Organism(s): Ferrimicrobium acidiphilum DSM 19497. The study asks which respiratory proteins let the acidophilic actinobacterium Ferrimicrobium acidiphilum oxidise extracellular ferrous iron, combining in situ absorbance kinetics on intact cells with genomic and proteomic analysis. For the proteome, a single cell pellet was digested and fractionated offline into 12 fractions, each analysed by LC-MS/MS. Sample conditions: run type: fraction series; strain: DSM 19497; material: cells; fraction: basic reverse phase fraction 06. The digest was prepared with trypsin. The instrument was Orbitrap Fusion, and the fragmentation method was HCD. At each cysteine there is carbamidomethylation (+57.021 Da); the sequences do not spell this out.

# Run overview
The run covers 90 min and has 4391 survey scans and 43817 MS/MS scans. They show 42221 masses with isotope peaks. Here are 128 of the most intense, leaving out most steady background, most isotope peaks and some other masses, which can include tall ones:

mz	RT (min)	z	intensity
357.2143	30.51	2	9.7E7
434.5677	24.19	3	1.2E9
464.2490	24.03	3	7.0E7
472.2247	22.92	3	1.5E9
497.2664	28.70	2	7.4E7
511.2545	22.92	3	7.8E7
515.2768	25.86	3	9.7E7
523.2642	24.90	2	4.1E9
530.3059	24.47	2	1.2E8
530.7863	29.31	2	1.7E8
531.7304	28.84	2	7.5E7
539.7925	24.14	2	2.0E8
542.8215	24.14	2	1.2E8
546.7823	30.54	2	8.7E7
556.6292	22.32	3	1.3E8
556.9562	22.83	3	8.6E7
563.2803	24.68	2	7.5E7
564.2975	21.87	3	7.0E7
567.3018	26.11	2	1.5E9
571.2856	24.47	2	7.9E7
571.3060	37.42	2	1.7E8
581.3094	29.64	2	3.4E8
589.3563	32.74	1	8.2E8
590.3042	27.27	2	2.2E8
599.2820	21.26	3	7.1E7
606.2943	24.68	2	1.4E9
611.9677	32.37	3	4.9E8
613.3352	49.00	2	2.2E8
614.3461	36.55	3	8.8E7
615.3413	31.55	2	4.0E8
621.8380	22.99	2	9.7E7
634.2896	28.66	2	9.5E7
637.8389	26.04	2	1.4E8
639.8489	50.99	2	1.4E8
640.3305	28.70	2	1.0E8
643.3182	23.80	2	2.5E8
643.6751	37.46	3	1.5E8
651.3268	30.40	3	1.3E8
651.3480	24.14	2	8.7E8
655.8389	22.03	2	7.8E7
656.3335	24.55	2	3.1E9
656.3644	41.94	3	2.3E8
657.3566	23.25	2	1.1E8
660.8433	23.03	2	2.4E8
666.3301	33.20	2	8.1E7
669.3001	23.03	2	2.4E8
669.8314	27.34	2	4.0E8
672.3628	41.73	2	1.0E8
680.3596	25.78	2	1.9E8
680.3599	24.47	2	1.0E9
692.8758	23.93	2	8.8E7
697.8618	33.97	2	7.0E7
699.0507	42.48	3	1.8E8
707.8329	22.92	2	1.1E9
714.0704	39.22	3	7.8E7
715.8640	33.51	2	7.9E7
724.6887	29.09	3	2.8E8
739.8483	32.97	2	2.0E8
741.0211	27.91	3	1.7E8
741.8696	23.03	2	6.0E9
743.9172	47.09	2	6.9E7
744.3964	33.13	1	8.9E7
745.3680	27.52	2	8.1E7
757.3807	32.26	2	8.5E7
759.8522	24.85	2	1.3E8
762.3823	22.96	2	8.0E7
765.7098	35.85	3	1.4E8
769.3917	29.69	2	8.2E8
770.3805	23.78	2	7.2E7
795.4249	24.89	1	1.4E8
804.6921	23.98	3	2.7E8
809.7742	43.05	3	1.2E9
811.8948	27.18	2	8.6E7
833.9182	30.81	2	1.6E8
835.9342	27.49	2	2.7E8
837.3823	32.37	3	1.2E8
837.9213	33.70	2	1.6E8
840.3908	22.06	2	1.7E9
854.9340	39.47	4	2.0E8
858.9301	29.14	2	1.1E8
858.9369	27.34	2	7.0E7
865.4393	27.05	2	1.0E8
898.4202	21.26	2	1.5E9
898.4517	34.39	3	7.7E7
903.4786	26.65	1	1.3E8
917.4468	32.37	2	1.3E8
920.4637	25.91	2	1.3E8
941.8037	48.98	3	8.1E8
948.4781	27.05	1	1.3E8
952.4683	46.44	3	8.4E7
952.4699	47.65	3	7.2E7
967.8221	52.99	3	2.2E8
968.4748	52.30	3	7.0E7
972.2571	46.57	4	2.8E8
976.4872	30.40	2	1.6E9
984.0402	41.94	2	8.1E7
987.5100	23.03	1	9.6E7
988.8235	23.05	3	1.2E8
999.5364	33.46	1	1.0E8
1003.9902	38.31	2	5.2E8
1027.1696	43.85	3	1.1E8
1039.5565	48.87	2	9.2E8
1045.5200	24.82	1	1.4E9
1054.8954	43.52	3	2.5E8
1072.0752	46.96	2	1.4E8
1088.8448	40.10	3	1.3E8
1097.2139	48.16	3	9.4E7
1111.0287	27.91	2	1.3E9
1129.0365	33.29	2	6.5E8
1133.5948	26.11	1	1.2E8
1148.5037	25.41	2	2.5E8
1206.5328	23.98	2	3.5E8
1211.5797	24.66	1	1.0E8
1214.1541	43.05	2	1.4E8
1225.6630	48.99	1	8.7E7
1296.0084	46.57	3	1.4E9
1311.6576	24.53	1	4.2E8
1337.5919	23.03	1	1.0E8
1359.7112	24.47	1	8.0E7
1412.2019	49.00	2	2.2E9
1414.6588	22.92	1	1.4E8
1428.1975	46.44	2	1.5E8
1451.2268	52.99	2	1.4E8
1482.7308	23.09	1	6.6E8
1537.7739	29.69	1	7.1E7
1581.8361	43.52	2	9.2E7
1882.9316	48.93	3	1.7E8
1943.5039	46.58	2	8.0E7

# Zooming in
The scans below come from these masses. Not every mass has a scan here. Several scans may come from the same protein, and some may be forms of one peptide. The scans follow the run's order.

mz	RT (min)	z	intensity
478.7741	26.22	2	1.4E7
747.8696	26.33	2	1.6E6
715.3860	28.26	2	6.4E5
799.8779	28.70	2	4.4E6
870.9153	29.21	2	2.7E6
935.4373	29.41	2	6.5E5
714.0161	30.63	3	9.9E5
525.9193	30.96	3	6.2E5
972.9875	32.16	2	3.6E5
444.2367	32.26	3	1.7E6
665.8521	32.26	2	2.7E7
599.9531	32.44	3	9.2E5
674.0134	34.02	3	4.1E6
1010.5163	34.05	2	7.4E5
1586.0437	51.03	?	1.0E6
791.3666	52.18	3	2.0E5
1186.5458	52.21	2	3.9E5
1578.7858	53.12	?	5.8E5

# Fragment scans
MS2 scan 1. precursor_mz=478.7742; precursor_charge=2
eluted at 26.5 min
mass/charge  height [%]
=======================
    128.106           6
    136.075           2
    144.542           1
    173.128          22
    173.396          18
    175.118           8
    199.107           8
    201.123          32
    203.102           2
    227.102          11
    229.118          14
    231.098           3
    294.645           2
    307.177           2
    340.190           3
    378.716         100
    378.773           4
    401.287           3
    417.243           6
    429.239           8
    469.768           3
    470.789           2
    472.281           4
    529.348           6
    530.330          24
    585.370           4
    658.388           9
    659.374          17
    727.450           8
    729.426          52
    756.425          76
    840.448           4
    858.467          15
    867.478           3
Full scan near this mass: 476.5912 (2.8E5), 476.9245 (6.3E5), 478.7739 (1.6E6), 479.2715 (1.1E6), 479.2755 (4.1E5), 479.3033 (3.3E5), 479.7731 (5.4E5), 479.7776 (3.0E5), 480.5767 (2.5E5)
Suggested sequence: VTPELLER [high]
Source protein: Aminotransferase (FEAC_05990, A0A0D8FWK7)
Annotation: 173.128 a2; 175.118 y1; 199.107 int. TP; 201.123 b2; 227.102 int. PE; 378.716 y6²⁺; 417.243 y3; 429.239 y7²⁺; 469.768 precursor-H2O²⁺; 530.330 y4; 659.374 y5; 756.425 y6; 840.448 y7-NH3
Further peaks fit a co-eluting peptide: VEAEQLLR [z=2] - 229.118 b2; 401.287 y3; 529.348 y4; 658.388 y5; 729.426 y6; 858.467 y7

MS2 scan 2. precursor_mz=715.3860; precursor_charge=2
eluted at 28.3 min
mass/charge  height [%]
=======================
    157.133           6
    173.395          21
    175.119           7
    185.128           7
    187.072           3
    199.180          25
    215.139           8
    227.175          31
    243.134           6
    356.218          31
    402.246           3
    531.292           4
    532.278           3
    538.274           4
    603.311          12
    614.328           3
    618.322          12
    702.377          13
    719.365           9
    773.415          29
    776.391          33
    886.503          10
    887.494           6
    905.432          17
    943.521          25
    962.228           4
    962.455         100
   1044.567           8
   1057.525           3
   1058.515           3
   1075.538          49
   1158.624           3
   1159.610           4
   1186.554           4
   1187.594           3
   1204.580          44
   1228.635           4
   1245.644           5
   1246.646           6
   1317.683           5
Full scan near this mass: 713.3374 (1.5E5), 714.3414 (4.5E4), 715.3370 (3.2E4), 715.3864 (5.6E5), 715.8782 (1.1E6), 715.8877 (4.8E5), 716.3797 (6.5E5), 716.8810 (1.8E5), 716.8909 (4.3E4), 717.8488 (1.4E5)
Suggested sequence: LASNTGLAVAEVER [high]
Source protein: Serine/threonine-protein kinase HipA (hipA, A0A0D8FQF1)
Annotation: 157.133 a2; 175.119 y1; 185.128 b2; 532.278 y4; 603.311 y5; 702.377 y6; 773.415 y7; 886.503 y8; 943.521 y9; 1044.567 y10; 1158.624 y11; 1245.644 y12; 1246.646 y12 isotope
Further peaks fit a co-eluting peptide: ILEIGEGTSEVQR [z=2] - 227.175 b2; 356.218 b3; 402.246 y3; 531.292 y4; 618.322 y5; 719.365 y6; 776.391 y7; 905.432 y8; 962.455 y9; 1075.538 y10; 1204.580 y11

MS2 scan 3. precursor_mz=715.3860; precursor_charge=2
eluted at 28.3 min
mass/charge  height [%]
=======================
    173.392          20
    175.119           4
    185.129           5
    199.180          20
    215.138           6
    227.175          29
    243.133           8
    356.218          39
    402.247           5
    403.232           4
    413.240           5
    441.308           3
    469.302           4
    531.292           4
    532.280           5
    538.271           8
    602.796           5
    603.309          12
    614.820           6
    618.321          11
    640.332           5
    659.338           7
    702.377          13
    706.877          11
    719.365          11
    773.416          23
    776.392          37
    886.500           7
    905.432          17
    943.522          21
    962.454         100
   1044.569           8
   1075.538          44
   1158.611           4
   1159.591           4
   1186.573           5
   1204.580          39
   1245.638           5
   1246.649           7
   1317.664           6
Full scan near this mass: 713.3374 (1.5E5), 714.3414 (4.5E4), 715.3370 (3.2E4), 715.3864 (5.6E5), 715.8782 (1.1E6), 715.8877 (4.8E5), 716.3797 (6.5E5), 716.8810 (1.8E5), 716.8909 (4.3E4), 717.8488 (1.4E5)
Same precursor as scan 2 and at about the same time. Recurring here: that scan's y5, y6, y7, y8, y9, y10, y11 and y12.
Suggested sequence: LASNTGLAVAEVER [high]
Source protein: Serine/threonine-protein kinase HipA (hipA, A0A0D8FQF1)
Annotation: 175.119 y1; 185.129 b2; 403.232 y3; 603.309 y5; 640.332 b7-NH3; 702.377 y6; 706.877 precursor-NH3²⁺; 773.416 y7; 886.500 y8; 943.522 y9; 1044.569 y10; 1158.611 y11; 1245.638 y12; 1246.649 y12 isotope
Further peaks fit a co-eluting peptide: ILEIGEGTSEVQR [z=2] - 227.175 b2; 356.218 b3; 402.247 y3; 469.302 b4; 531.292 y4; 618.321 y5; 719.365 y6; 776.392 y7; 905.432 y8; 962.454 y9; 1075.538 y10; 1204.580 y11; 1317.664 y12

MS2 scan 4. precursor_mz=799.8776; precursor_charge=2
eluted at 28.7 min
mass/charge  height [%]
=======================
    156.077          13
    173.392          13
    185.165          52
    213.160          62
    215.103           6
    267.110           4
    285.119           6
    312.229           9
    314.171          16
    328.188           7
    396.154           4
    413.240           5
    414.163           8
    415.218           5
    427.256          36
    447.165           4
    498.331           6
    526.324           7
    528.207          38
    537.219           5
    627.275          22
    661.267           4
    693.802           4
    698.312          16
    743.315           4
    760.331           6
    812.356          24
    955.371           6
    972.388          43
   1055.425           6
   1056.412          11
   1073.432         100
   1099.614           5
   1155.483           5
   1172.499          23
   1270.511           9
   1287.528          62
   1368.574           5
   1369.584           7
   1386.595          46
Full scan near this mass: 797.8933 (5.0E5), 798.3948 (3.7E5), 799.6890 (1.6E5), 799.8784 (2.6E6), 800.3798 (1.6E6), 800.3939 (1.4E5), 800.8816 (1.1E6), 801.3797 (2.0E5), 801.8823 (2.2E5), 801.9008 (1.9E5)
Suggested sequence: LVVDVTCNAVNEEH [high]
Source protein: NAD-dependent malic enzyme (FEAC_08740, A0A0D8FVY8)
Annotation: 156.077 y1; 185.165 a2; 213.160 b2; 215.103 int. VD; 267.110 y2-H2O; 285.119 y2; 312.229 b3; 314.171 int. VVD; 396.154 y3-H2O; 413.240 int. VVDV; 414.163 y3; 415.218 int. VDVT; 427.256 b4; 447.165 int. TCNA; 498.331 a5; 526.324 b5; 528.207 y4; 537.219 y9²⁺; 627.275 y5; 693.802 y12²⁺; 698.312 y6; 812.356 y7; 972.388 y8; 1055.425 y9-H2O; 1056.412 y9-NH3; 1073.432 y9; 1155.483 y10-NH3; 1172.499 y10; 1270.511 y11-NH3; 1287.528 y11; 1368.574 y12-H2O; 1369.584 y12-NH3; 1386.595 y12

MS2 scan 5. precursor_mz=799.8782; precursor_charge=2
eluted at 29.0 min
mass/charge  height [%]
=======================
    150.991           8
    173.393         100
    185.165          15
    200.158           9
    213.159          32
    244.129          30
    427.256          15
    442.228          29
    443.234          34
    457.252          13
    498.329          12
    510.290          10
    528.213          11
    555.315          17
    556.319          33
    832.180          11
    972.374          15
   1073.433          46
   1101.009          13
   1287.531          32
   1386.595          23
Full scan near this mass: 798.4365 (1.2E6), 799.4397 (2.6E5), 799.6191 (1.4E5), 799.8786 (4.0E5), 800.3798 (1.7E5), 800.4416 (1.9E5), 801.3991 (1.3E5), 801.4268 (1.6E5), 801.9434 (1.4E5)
The same precursor as scan 4 and at about the same time. Shared peaks include that scan's b2, b4, y8, y9, y11 and y12.
Suggested sequence: LVVDVTCNAVNEEH [fairly high]
Source protein: NAD-dependent malic enzyme (FEAC_08740, A0A0D8FVY8)
Annotation: 185.165 a2; 213.159 b2; 427.256 b4; 972.374 y8; 1073.433 y9; 1287.531 y11; 1386.595 y12

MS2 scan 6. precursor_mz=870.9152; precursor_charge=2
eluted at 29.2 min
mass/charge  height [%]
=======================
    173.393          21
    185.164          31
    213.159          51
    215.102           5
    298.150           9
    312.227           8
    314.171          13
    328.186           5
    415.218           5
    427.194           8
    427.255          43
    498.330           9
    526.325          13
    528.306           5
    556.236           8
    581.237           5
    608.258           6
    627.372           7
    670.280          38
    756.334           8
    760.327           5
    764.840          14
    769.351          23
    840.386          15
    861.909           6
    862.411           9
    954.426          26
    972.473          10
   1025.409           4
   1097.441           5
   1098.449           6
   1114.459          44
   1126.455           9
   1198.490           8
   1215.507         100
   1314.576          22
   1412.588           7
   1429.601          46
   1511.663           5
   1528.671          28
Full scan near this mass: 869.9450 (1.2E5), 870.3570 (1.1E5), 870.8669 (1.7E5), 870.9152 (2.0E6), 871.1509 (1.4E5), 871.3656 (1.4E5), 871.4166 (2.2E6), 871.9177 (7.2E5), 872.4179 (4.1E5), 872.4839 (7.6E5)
Compared with scan 5, this peptide measures about 142.07 Da heavier. Recurring here: scan 5's b2 and b4. Shifted by that mass: scan 5's y8 to 1114.459 (y10 here), y9 to 1215.507 (y11 here), y11 to 1429.601 (y13 here), y12 to 1528.671 (y14 here).
Suggested sequence: LVVDVTCNAVNEEHAA [high]
Source protein: NAD-dependent malic enzyme (FEAC_08740, A0A0D8FVY8)
Annotation: 185.164 a2; 213.159 b2; 215.102 int. VD; 298.150 y3; 312.227 b3; 314.171 int. VVD; 415.218 int. VDVT; 427.194 y4; 427.255 b4; 498.330 a5; 526.325 b5; 556.236 y5; 608.258 y11²⁺; 627.372 b6; 670.280 y6; 764.840 y14²⁺; 769.351 y7; 840.386 y8; 861.909 precursor-H2O²⁺; 862.411 precursor-NH3²⁺; 954.426 y9; 1097.441 y10-NH3; 1098.449 y10-NH3 isotope; 1114.459 y10; 1198.490 y11-NH3; 1215.507 y11; 1314.576 y12; 1412.588 y13-NH3; 1429.601 y13; 1528.671 y14

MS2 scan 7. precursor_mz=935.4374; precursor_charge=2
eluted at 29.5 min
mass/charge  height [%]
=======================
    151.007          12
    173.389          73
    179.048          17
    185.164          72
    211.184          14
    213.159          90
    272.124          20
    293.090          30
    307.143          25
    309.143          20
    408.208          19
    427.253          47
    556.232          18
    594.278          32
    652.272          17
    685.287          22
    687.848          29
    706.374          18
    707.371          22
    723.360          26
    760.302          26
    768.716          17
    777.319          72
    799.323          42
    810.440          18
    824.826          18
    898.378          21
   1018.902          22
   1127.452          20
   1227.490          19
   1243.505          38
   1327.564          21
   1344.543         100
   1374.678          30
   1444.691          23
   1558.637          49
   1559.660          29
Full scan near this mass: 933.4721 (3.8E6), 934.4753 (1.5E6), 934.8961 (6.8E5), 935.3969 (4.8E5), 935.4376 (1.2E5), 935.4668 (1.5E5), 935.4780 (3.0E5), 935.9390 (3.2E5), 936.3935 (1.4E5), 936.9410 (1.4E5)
Relative to scan 6, the neutral mass is about 129.04 Da heavier. The peaks in common include that scan's b2 and b4. Shifted by that mass: scan 6's y4 to 556.232 (y5 here), y5 to 685.287 (y6 here), y6 to 799.323 (y7 here), y7 to 898.378 (y8 here), y10 to 1243.505 (y11 here).
Suggested sequence: LVVDVTCNAVNEEHAAE [high]
Source protein: NAD-dependent malic enzyme (FEAC_08740, A0A0D8FVY8)
Annotation: 185.164 a2; 213.159 b2; 272.124 y3-H2O; 427.253 b4; 556.232 y5; 685.287 y6; 799.323 y7; 898.378 y8; 1243.505 y11; 1344.543 y12; 1558.637 y14

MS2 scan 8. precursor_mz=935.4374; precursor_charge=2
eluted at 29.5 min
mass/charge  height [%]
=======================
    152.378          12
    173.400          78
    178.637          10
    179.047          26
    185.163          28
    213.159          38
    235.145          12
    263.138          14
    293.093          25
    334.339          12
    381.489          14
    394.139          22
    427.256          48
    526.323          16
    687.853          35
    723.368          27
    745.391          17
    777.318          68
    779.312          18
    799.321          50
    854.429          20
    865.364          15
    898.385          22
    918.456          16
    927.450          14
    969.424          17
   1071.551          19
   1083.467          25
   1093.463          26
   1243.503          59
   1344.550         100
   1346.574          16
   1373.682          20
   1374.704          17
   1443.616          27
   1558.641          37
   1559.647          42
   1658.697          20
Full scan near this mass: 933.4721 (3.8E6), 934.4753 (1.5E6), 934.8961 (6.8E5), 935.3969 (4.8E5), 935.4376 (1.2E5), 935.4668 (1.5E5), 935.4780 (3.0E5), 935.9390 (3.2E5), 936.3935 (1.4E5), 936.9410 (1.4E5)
The same precursor as scan 7 and at about the same time. Shared peaks include that scan's b2, b4, y7, y8, y11, y12 and y14.
Suggested sequence: LVVDVTCNAVNEEHAAE [high]
Source protein: NAD-dependent malic enzyme (FEAC_08740, A0A0D8FVY8)
Annotation: 185.163 a2; 213.159 b2; 427.256 b4; 526.323 b5; 799.321 y7; 898.385 y8; 969.424 y9; 1071.551 b10; 1083.467 y10; 1243.503 y11; 1344.550 y12; 1443.616 y13; 1558.641 y14; 1559.647 y14 isotope

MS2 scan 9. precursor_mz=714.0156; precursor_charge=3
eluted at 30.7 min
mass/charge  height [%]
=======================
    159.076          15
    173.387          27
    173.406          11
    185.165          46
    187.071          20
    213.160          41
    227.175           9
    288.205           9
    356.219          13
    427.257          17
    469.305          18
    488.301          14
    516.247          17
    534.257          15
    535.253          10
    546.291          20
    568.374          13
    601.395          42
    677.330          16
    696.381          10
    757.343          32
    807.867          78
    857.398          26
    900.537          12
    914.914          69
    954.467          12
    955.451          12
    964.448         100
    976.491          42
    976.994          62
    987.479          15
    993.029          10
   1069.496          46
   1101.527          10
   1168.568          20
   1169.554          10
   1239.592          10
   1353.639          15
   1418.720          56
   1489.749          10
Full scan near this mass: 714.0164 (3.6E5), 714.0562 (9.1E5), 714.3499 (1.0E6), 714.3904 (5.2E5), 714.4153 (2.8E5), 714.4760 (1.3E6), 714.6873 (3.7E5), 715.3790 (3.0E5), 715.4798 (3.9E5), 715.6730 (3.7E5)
Compared with scan 7, this peptide measures about 270.16 Da heavier. The peaks in common include scan 7's b2 and b4. Shifted by that mass: that scan's y7 to 1069.496 (y9 here), y8 to 1168.568 (y10 here).
Suggested sequence: LVVDVTCNAVN(+0.98)EEHAAELR [fairly high]
Source protein: NAD-dependent malic enzyme (FEAC_08740, A0A0D8FVY8)
Annotation: 185.165 a2; 213.160 b2; 288.205 y2; 427.257 b4; 535.253 y9²⁺; 677.330 y12²⁺; 696.381 y6; 757.343 y13²⁺; 807.867 y14²⁺; 857.398 y15²⁺; 914.914 y16²⁺; 954.467 y8; 955.451 b9-NH3; 964.448 y17²⁺; 1069.496 y9; 1168.568 y10; 1169.554 b11-NH3; 1239.592 y11; 1353.639 y12

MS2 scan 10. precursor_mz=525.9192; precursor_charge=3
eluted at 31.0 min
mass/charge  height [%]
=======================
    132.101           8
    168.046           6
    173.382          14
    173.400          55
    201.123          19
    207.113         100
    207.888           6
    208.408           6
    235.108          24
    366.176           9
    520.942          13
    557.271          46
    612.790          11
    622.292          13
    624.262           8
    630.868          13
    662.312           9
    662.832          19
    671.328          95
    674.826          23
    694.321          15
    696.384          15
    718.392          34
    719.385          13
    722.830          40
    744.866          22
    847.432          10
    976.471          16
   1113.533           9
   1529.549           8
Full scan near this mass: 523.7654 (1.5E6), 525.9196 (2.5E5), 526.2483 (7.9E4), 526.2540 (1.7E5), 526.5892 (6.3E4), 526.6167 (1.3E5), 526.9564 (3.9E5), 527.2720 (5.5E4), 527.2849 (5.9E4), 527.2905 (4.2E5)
Suggested sequence: SFVEHQ(+0.98)EPRFEGL [high]
Source protein: 1,2-epoxyphenylacetyl-CoA isomerase (paaG1, A0A0D8FU83)
Annotation: 132.101 y1; 207.113 a2; 235.108 b2; 366.176 int. VEH; 557.271 y9²⁺; 612.790 y10-H2O²⁺; 671.328 y11²⁺; 694.321 b11²⁺; 718.392 y6; 722.830 b12²⁺; 744.866 y12²⁺; 847.432 y7; 976.471 y8; 1113.533 y9

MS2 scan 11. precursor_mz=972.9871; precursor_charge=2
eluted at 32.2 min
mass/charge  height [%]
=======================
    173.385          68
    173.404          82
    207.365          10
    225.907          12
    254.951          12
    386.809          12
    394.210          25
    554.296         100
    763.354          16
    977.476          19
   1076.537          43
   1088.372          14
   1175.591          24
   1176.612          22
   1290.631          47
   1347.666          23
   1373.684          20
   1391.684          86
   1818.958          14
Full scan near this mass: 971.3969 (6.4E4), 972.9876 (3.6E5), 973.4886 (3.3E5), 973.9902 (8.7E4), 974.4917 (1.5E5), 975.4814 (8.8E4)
Suggested sequence: ESQRFDTIVVDTPPAQAA [fairly high]
Source protein: Arsenical pump-driving ATPase (arsA2, A0A0D8FV08)
Annotation: 394.210 int. PPAQ; 554.296 y6; 977.476 b8; 1076.537 b9; 1175.591 b10; 1290.631 b11; 1373.684 b12-H2O; 1391.684 b12

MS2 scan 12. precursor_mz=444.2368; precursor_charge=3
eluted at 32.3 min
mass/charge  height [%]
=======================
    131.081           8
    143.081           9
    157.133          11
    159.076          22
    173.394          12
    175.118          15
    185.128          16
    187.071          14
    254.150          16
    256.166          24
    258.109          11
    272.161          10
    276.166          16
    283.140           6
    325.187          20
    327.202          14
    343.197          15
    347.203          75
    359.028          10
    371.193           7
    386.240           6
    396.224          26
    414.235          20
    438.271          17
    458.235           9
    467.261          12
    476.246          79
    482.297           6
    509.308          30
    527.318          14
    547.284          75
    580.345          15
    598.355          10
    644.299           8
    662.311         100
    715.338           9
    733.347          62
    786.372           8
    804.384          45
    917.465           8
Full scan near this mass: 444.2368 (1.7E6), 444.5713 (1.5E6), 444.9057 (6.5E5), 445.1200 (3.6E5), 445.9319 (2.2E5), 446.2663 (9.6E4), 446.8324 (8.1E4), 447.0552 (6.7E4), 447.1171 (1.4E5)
Suggested sequence: ASIAALAADAEATR [high]
Source protein: Aminotransferase (FEAC_05990, A0A0D8FWK7)
Annotation: 131.081 a2; 143.081 int. AA; 157.133 int. IA-CO; 159.076 b2; 175.118 y1; 185.128 int. IA; 187.071 int. AD; 254.150 b3-H2O; 256.166 int. IAA; 258.109 int. AAD; 272.161 b3; 276.166 y2; 325.187 b4-H2O; 327.202 int. AALA; 343.197 b4; 347.203 y3; 371.193 int. LAAD; 386.240 a5; 396.224 b5-H2O; 414.235 b5; 458.235 y4-H2O; 476.246 y4; 509.308 b6-H2O; 527.318 b6; 547.284 y5; 580.345 b7-H2O; 598.355 b7; 644.299 y6-H2O; 662.311 y6; 715.338 y7-H2O; 733.347 y7; 786.372 y8-H2O; 804.384 y8; 917.465 y9

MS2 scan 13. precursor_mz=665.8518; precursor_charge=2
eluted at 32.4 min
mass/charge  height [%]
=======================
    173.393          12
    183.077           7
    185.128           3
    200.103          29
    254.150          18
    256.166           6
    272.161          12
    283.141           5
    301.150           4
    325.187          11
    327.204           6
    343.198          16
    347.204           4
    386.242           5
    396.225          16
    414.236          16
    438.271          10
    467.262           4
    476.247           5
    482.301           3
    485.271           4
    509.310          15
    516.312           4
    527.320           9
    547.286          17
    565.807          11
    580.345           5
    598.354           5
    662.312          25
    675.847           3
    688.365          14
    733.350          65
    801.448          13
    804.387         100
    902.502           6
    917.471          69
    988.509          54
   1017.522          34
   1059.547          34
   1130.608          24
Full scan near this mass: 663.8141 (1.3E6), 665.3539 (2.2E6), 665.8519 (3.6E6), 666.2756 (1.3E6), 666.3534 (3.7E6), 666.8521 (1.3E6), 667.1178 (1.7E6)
The same neutral mass as scan 12, in a different charge state and at about the same time. Recurring here: that scan's b7, y3, y4, y5, y6, y7, y8 and y9.
Suggested sequence: ASIAALAADAEATR [high]
Source protein: Aminotransferase (FEAC_05990, A0A0D8FWK7)
Annotation: 185.128 int. IA; 254.150 b3-H2O; 256.166 int. IAA; 272.161 b3; 325.187 b4-H2O; 327.204 int. AALA; 343.198 b4; 347.204 y3; 386.242 a5; 396.225 b5-H2O; 414.236 b5; 476.247 y4; 509.310 b6-H2O; 527.320 b6; 547.286 y5; 580.345 b7-H2O; 598.354 b7; 662.312 y6; 733.350 y7; 804.387 y8; 917.471 y9; 988.509 y10; 1059.547 y11

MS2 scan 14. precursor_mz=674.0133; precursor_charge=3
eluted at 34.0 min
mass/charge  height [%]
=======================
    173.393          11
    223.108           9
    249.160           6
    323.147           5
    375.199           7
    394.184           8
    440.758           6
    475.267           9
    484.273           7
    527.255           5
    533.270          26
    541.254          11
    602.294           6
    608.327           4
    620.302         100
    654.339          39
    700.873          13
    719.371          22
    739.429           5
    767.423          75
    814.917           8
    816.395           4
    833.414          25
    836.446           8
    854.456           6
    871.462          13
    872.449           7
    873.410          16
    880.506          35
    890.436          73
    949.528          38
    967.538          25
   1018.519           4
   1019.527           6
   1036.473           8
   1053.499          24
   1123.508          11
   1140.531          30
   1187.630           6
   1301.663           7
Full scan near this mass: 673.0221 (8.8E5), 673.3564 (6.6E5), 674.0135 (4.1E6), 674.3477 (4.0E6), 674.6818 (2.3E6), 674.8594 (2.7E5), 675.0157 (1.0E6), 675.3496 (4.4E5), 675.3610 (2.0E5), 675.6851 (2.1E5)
Suggested sequence: NAHAFLLLSYGNVSGTGGNK [high]
Source protein: DUF4232 domain-containing protein (FEAC_30090, A0A0D8FQ44)
Annotation: 323.147 b3; 375.199 y4; 394.184 b4; 440.758 b8²⁺; 475.267 b9-H2O²⁺; 484.273 b9²⁺; 527.255 y11²⁺; 533.270 y6; 541.254 b5; 602.294 y7-H2O; 620.302 y7; 654.339 b6; 700.873 b13²⁺; 719.371 y8; 739.429 a7; 767.423 b7; 814.917 b16-NH3²⁺; 816.395 y9-NH3; 833.414 y9; 873.410 y10-NH3; 880.506 b8; 890.436 y10; 949.528 b9-H2O; 967.538 b9; 1036.473 y11-NH3; 1053.499 y11; 1123.508 y12-NH3; 1140.531 y12; 1187.630 b11; 1301.663 b12

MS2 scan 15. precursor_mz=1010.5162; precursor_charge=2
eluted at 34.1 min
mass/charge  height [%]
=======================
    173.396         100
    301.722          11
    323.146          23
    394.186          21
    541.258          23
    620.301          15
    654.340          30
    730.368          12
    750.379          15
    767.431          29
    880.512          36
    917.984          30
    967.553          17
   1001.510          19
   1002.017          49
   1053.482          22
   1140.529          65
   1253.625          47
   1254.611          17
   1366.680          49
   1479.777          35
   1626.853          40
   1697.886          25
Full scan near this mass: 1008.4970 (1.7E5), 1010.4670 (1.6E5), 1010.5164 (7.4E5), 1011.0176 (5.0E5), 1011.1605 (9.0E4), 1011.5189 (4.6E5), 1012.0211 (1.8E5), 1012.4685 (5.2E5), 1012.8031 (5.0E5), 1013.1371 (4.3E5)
Same neutral mass as scan 14, in a different charge state and at about the same time. The peaks in common include scan 14's b5, b6, b7, b8, b9, y7, y11 and y12.
Suggested sequence: NAHAFLLLSYGNVSGTGGNK [fairly high]
Source protein: DUF4232 domain-containing protein (FEAC_30090, A0A0D8FQ44)
Annotation: 323.146 b3; 394.186 b4; 541.258 b5; 620.301 y7; 654.340 b6; 750.379 b7-NH3; 767.431 b7; 880.512 b8; 917.984 y18²⁺; 967.553 b9; 1001.510 precursor-H2O²⁺; 1002.017 precursor-NH3²⁺; 1053.482 y11; 1140.529 y12; 1253.625 y13; 1366.680 y14; 1479.777 y15; 1626.853 y16; 1697.886 y17

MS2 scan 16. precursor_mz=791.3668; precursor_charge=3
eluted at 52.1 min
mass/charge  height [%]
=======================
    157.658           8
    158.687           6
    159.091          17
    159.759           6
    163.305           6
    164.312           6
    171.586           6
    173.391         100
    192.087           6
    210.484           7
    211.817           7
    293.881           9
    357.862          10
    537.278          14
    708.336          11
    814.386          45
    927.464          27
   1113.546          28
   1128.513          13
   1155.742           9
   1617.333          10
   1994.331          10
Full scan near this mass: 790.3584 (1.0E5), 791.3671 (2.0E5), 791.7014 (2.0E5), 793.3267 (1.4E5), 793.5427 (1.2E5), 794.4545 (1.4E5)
Suggested sequence: M(+15.99)TFIQAYEQMWLNYTNFR [fairly high]
Source protein: Inner membrane protein YhaH (yhaH, A0A0D8FQV8)
Annotation: 159.091 immonium W; 537.278 y4; 708.336 b6; 814.386 y6; 927.464 y7; 1113.546 y8; 1128.513 b9

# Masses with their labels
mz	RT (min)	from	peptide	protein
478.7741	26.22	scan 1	VTPELLER	Aminotransferase (A0A0D8FWK7)
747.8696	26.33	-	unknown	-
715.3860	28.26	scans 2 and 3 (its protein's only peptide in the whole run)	LASNTGLAVAEVER	hipA (rests on one peptide)
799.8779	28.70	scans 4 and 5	LVVDVTCNAVNEEH	NAD-dependent malic enzyme (A0A0D8FVY8)
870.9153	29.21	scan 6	LVVDVTCNAVNEEHAA	NAD-dependent malic enzyme (A0A0D8FVY8)
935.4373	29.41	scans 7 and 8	LVVDVTCNAVNEEHAAE	NAD-dependent malic enzyme (A0A0D8FVY8)
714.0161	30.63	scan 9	LVVDVTCNAVN(+0.98)EEHAAELR	NAD-dependent malic enzyme (A0A0D8FVY8)
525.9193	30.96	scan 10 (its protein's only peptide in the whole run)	SFVEHQ(+0.98)EPRFEGL	paaG1 (rests on one peptide)
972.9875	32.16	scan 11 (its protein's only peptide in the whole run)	ESQRFDTIVVDTPPAQAA	arsA2 (rests on one peptide)
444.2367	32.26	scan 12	ASIAALAADAEATR	Aminotransferase (A0A0D8FWK7)
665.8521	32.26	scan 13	ASIAALAADAEATR	Aminotransferase (A0A0D8FWK7)
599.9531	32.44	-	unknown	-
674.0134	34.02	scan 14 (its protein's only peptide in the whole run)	NAHAFLLLSYGNVSGTGGNK	DUF4232 domain-containing protein (A0A0D8FQ44) (rests on one peptide)
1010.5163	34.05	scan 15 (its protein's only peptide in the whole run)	NAHAFLLLSYGNVSGTGGNK	DUF4232 domain-containing protein (A0A0D8FQ44) (rests on one peptide)
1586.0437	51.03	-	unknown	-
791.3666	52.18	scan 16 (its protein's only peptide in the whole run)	M(+15.99)TFIQAYEQMWLNYTNFR	yhaH (rests on one peptide)
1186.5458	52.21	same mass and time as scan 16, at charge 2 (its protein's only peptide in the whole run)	M(+15.99)TFIQAYEQMWLNYTNFR	yhaH (rests on one peptide)
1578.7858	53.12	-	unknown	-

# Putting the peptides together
- Scans 1, 12 and 13: 2 peptides of Aminotransferase (FEAC_05990, A0A0D8FWK7). These scans cover residues 155-162 and 282-295 of its 401 residues.
- Scans 4, 5, 6, 7, 8 and 9: 4 peptides of NAD-dependent malic enzyme (FEAC_08740, A0A0D8FVY8). These scans cover residues 49-67 of its 460 residues.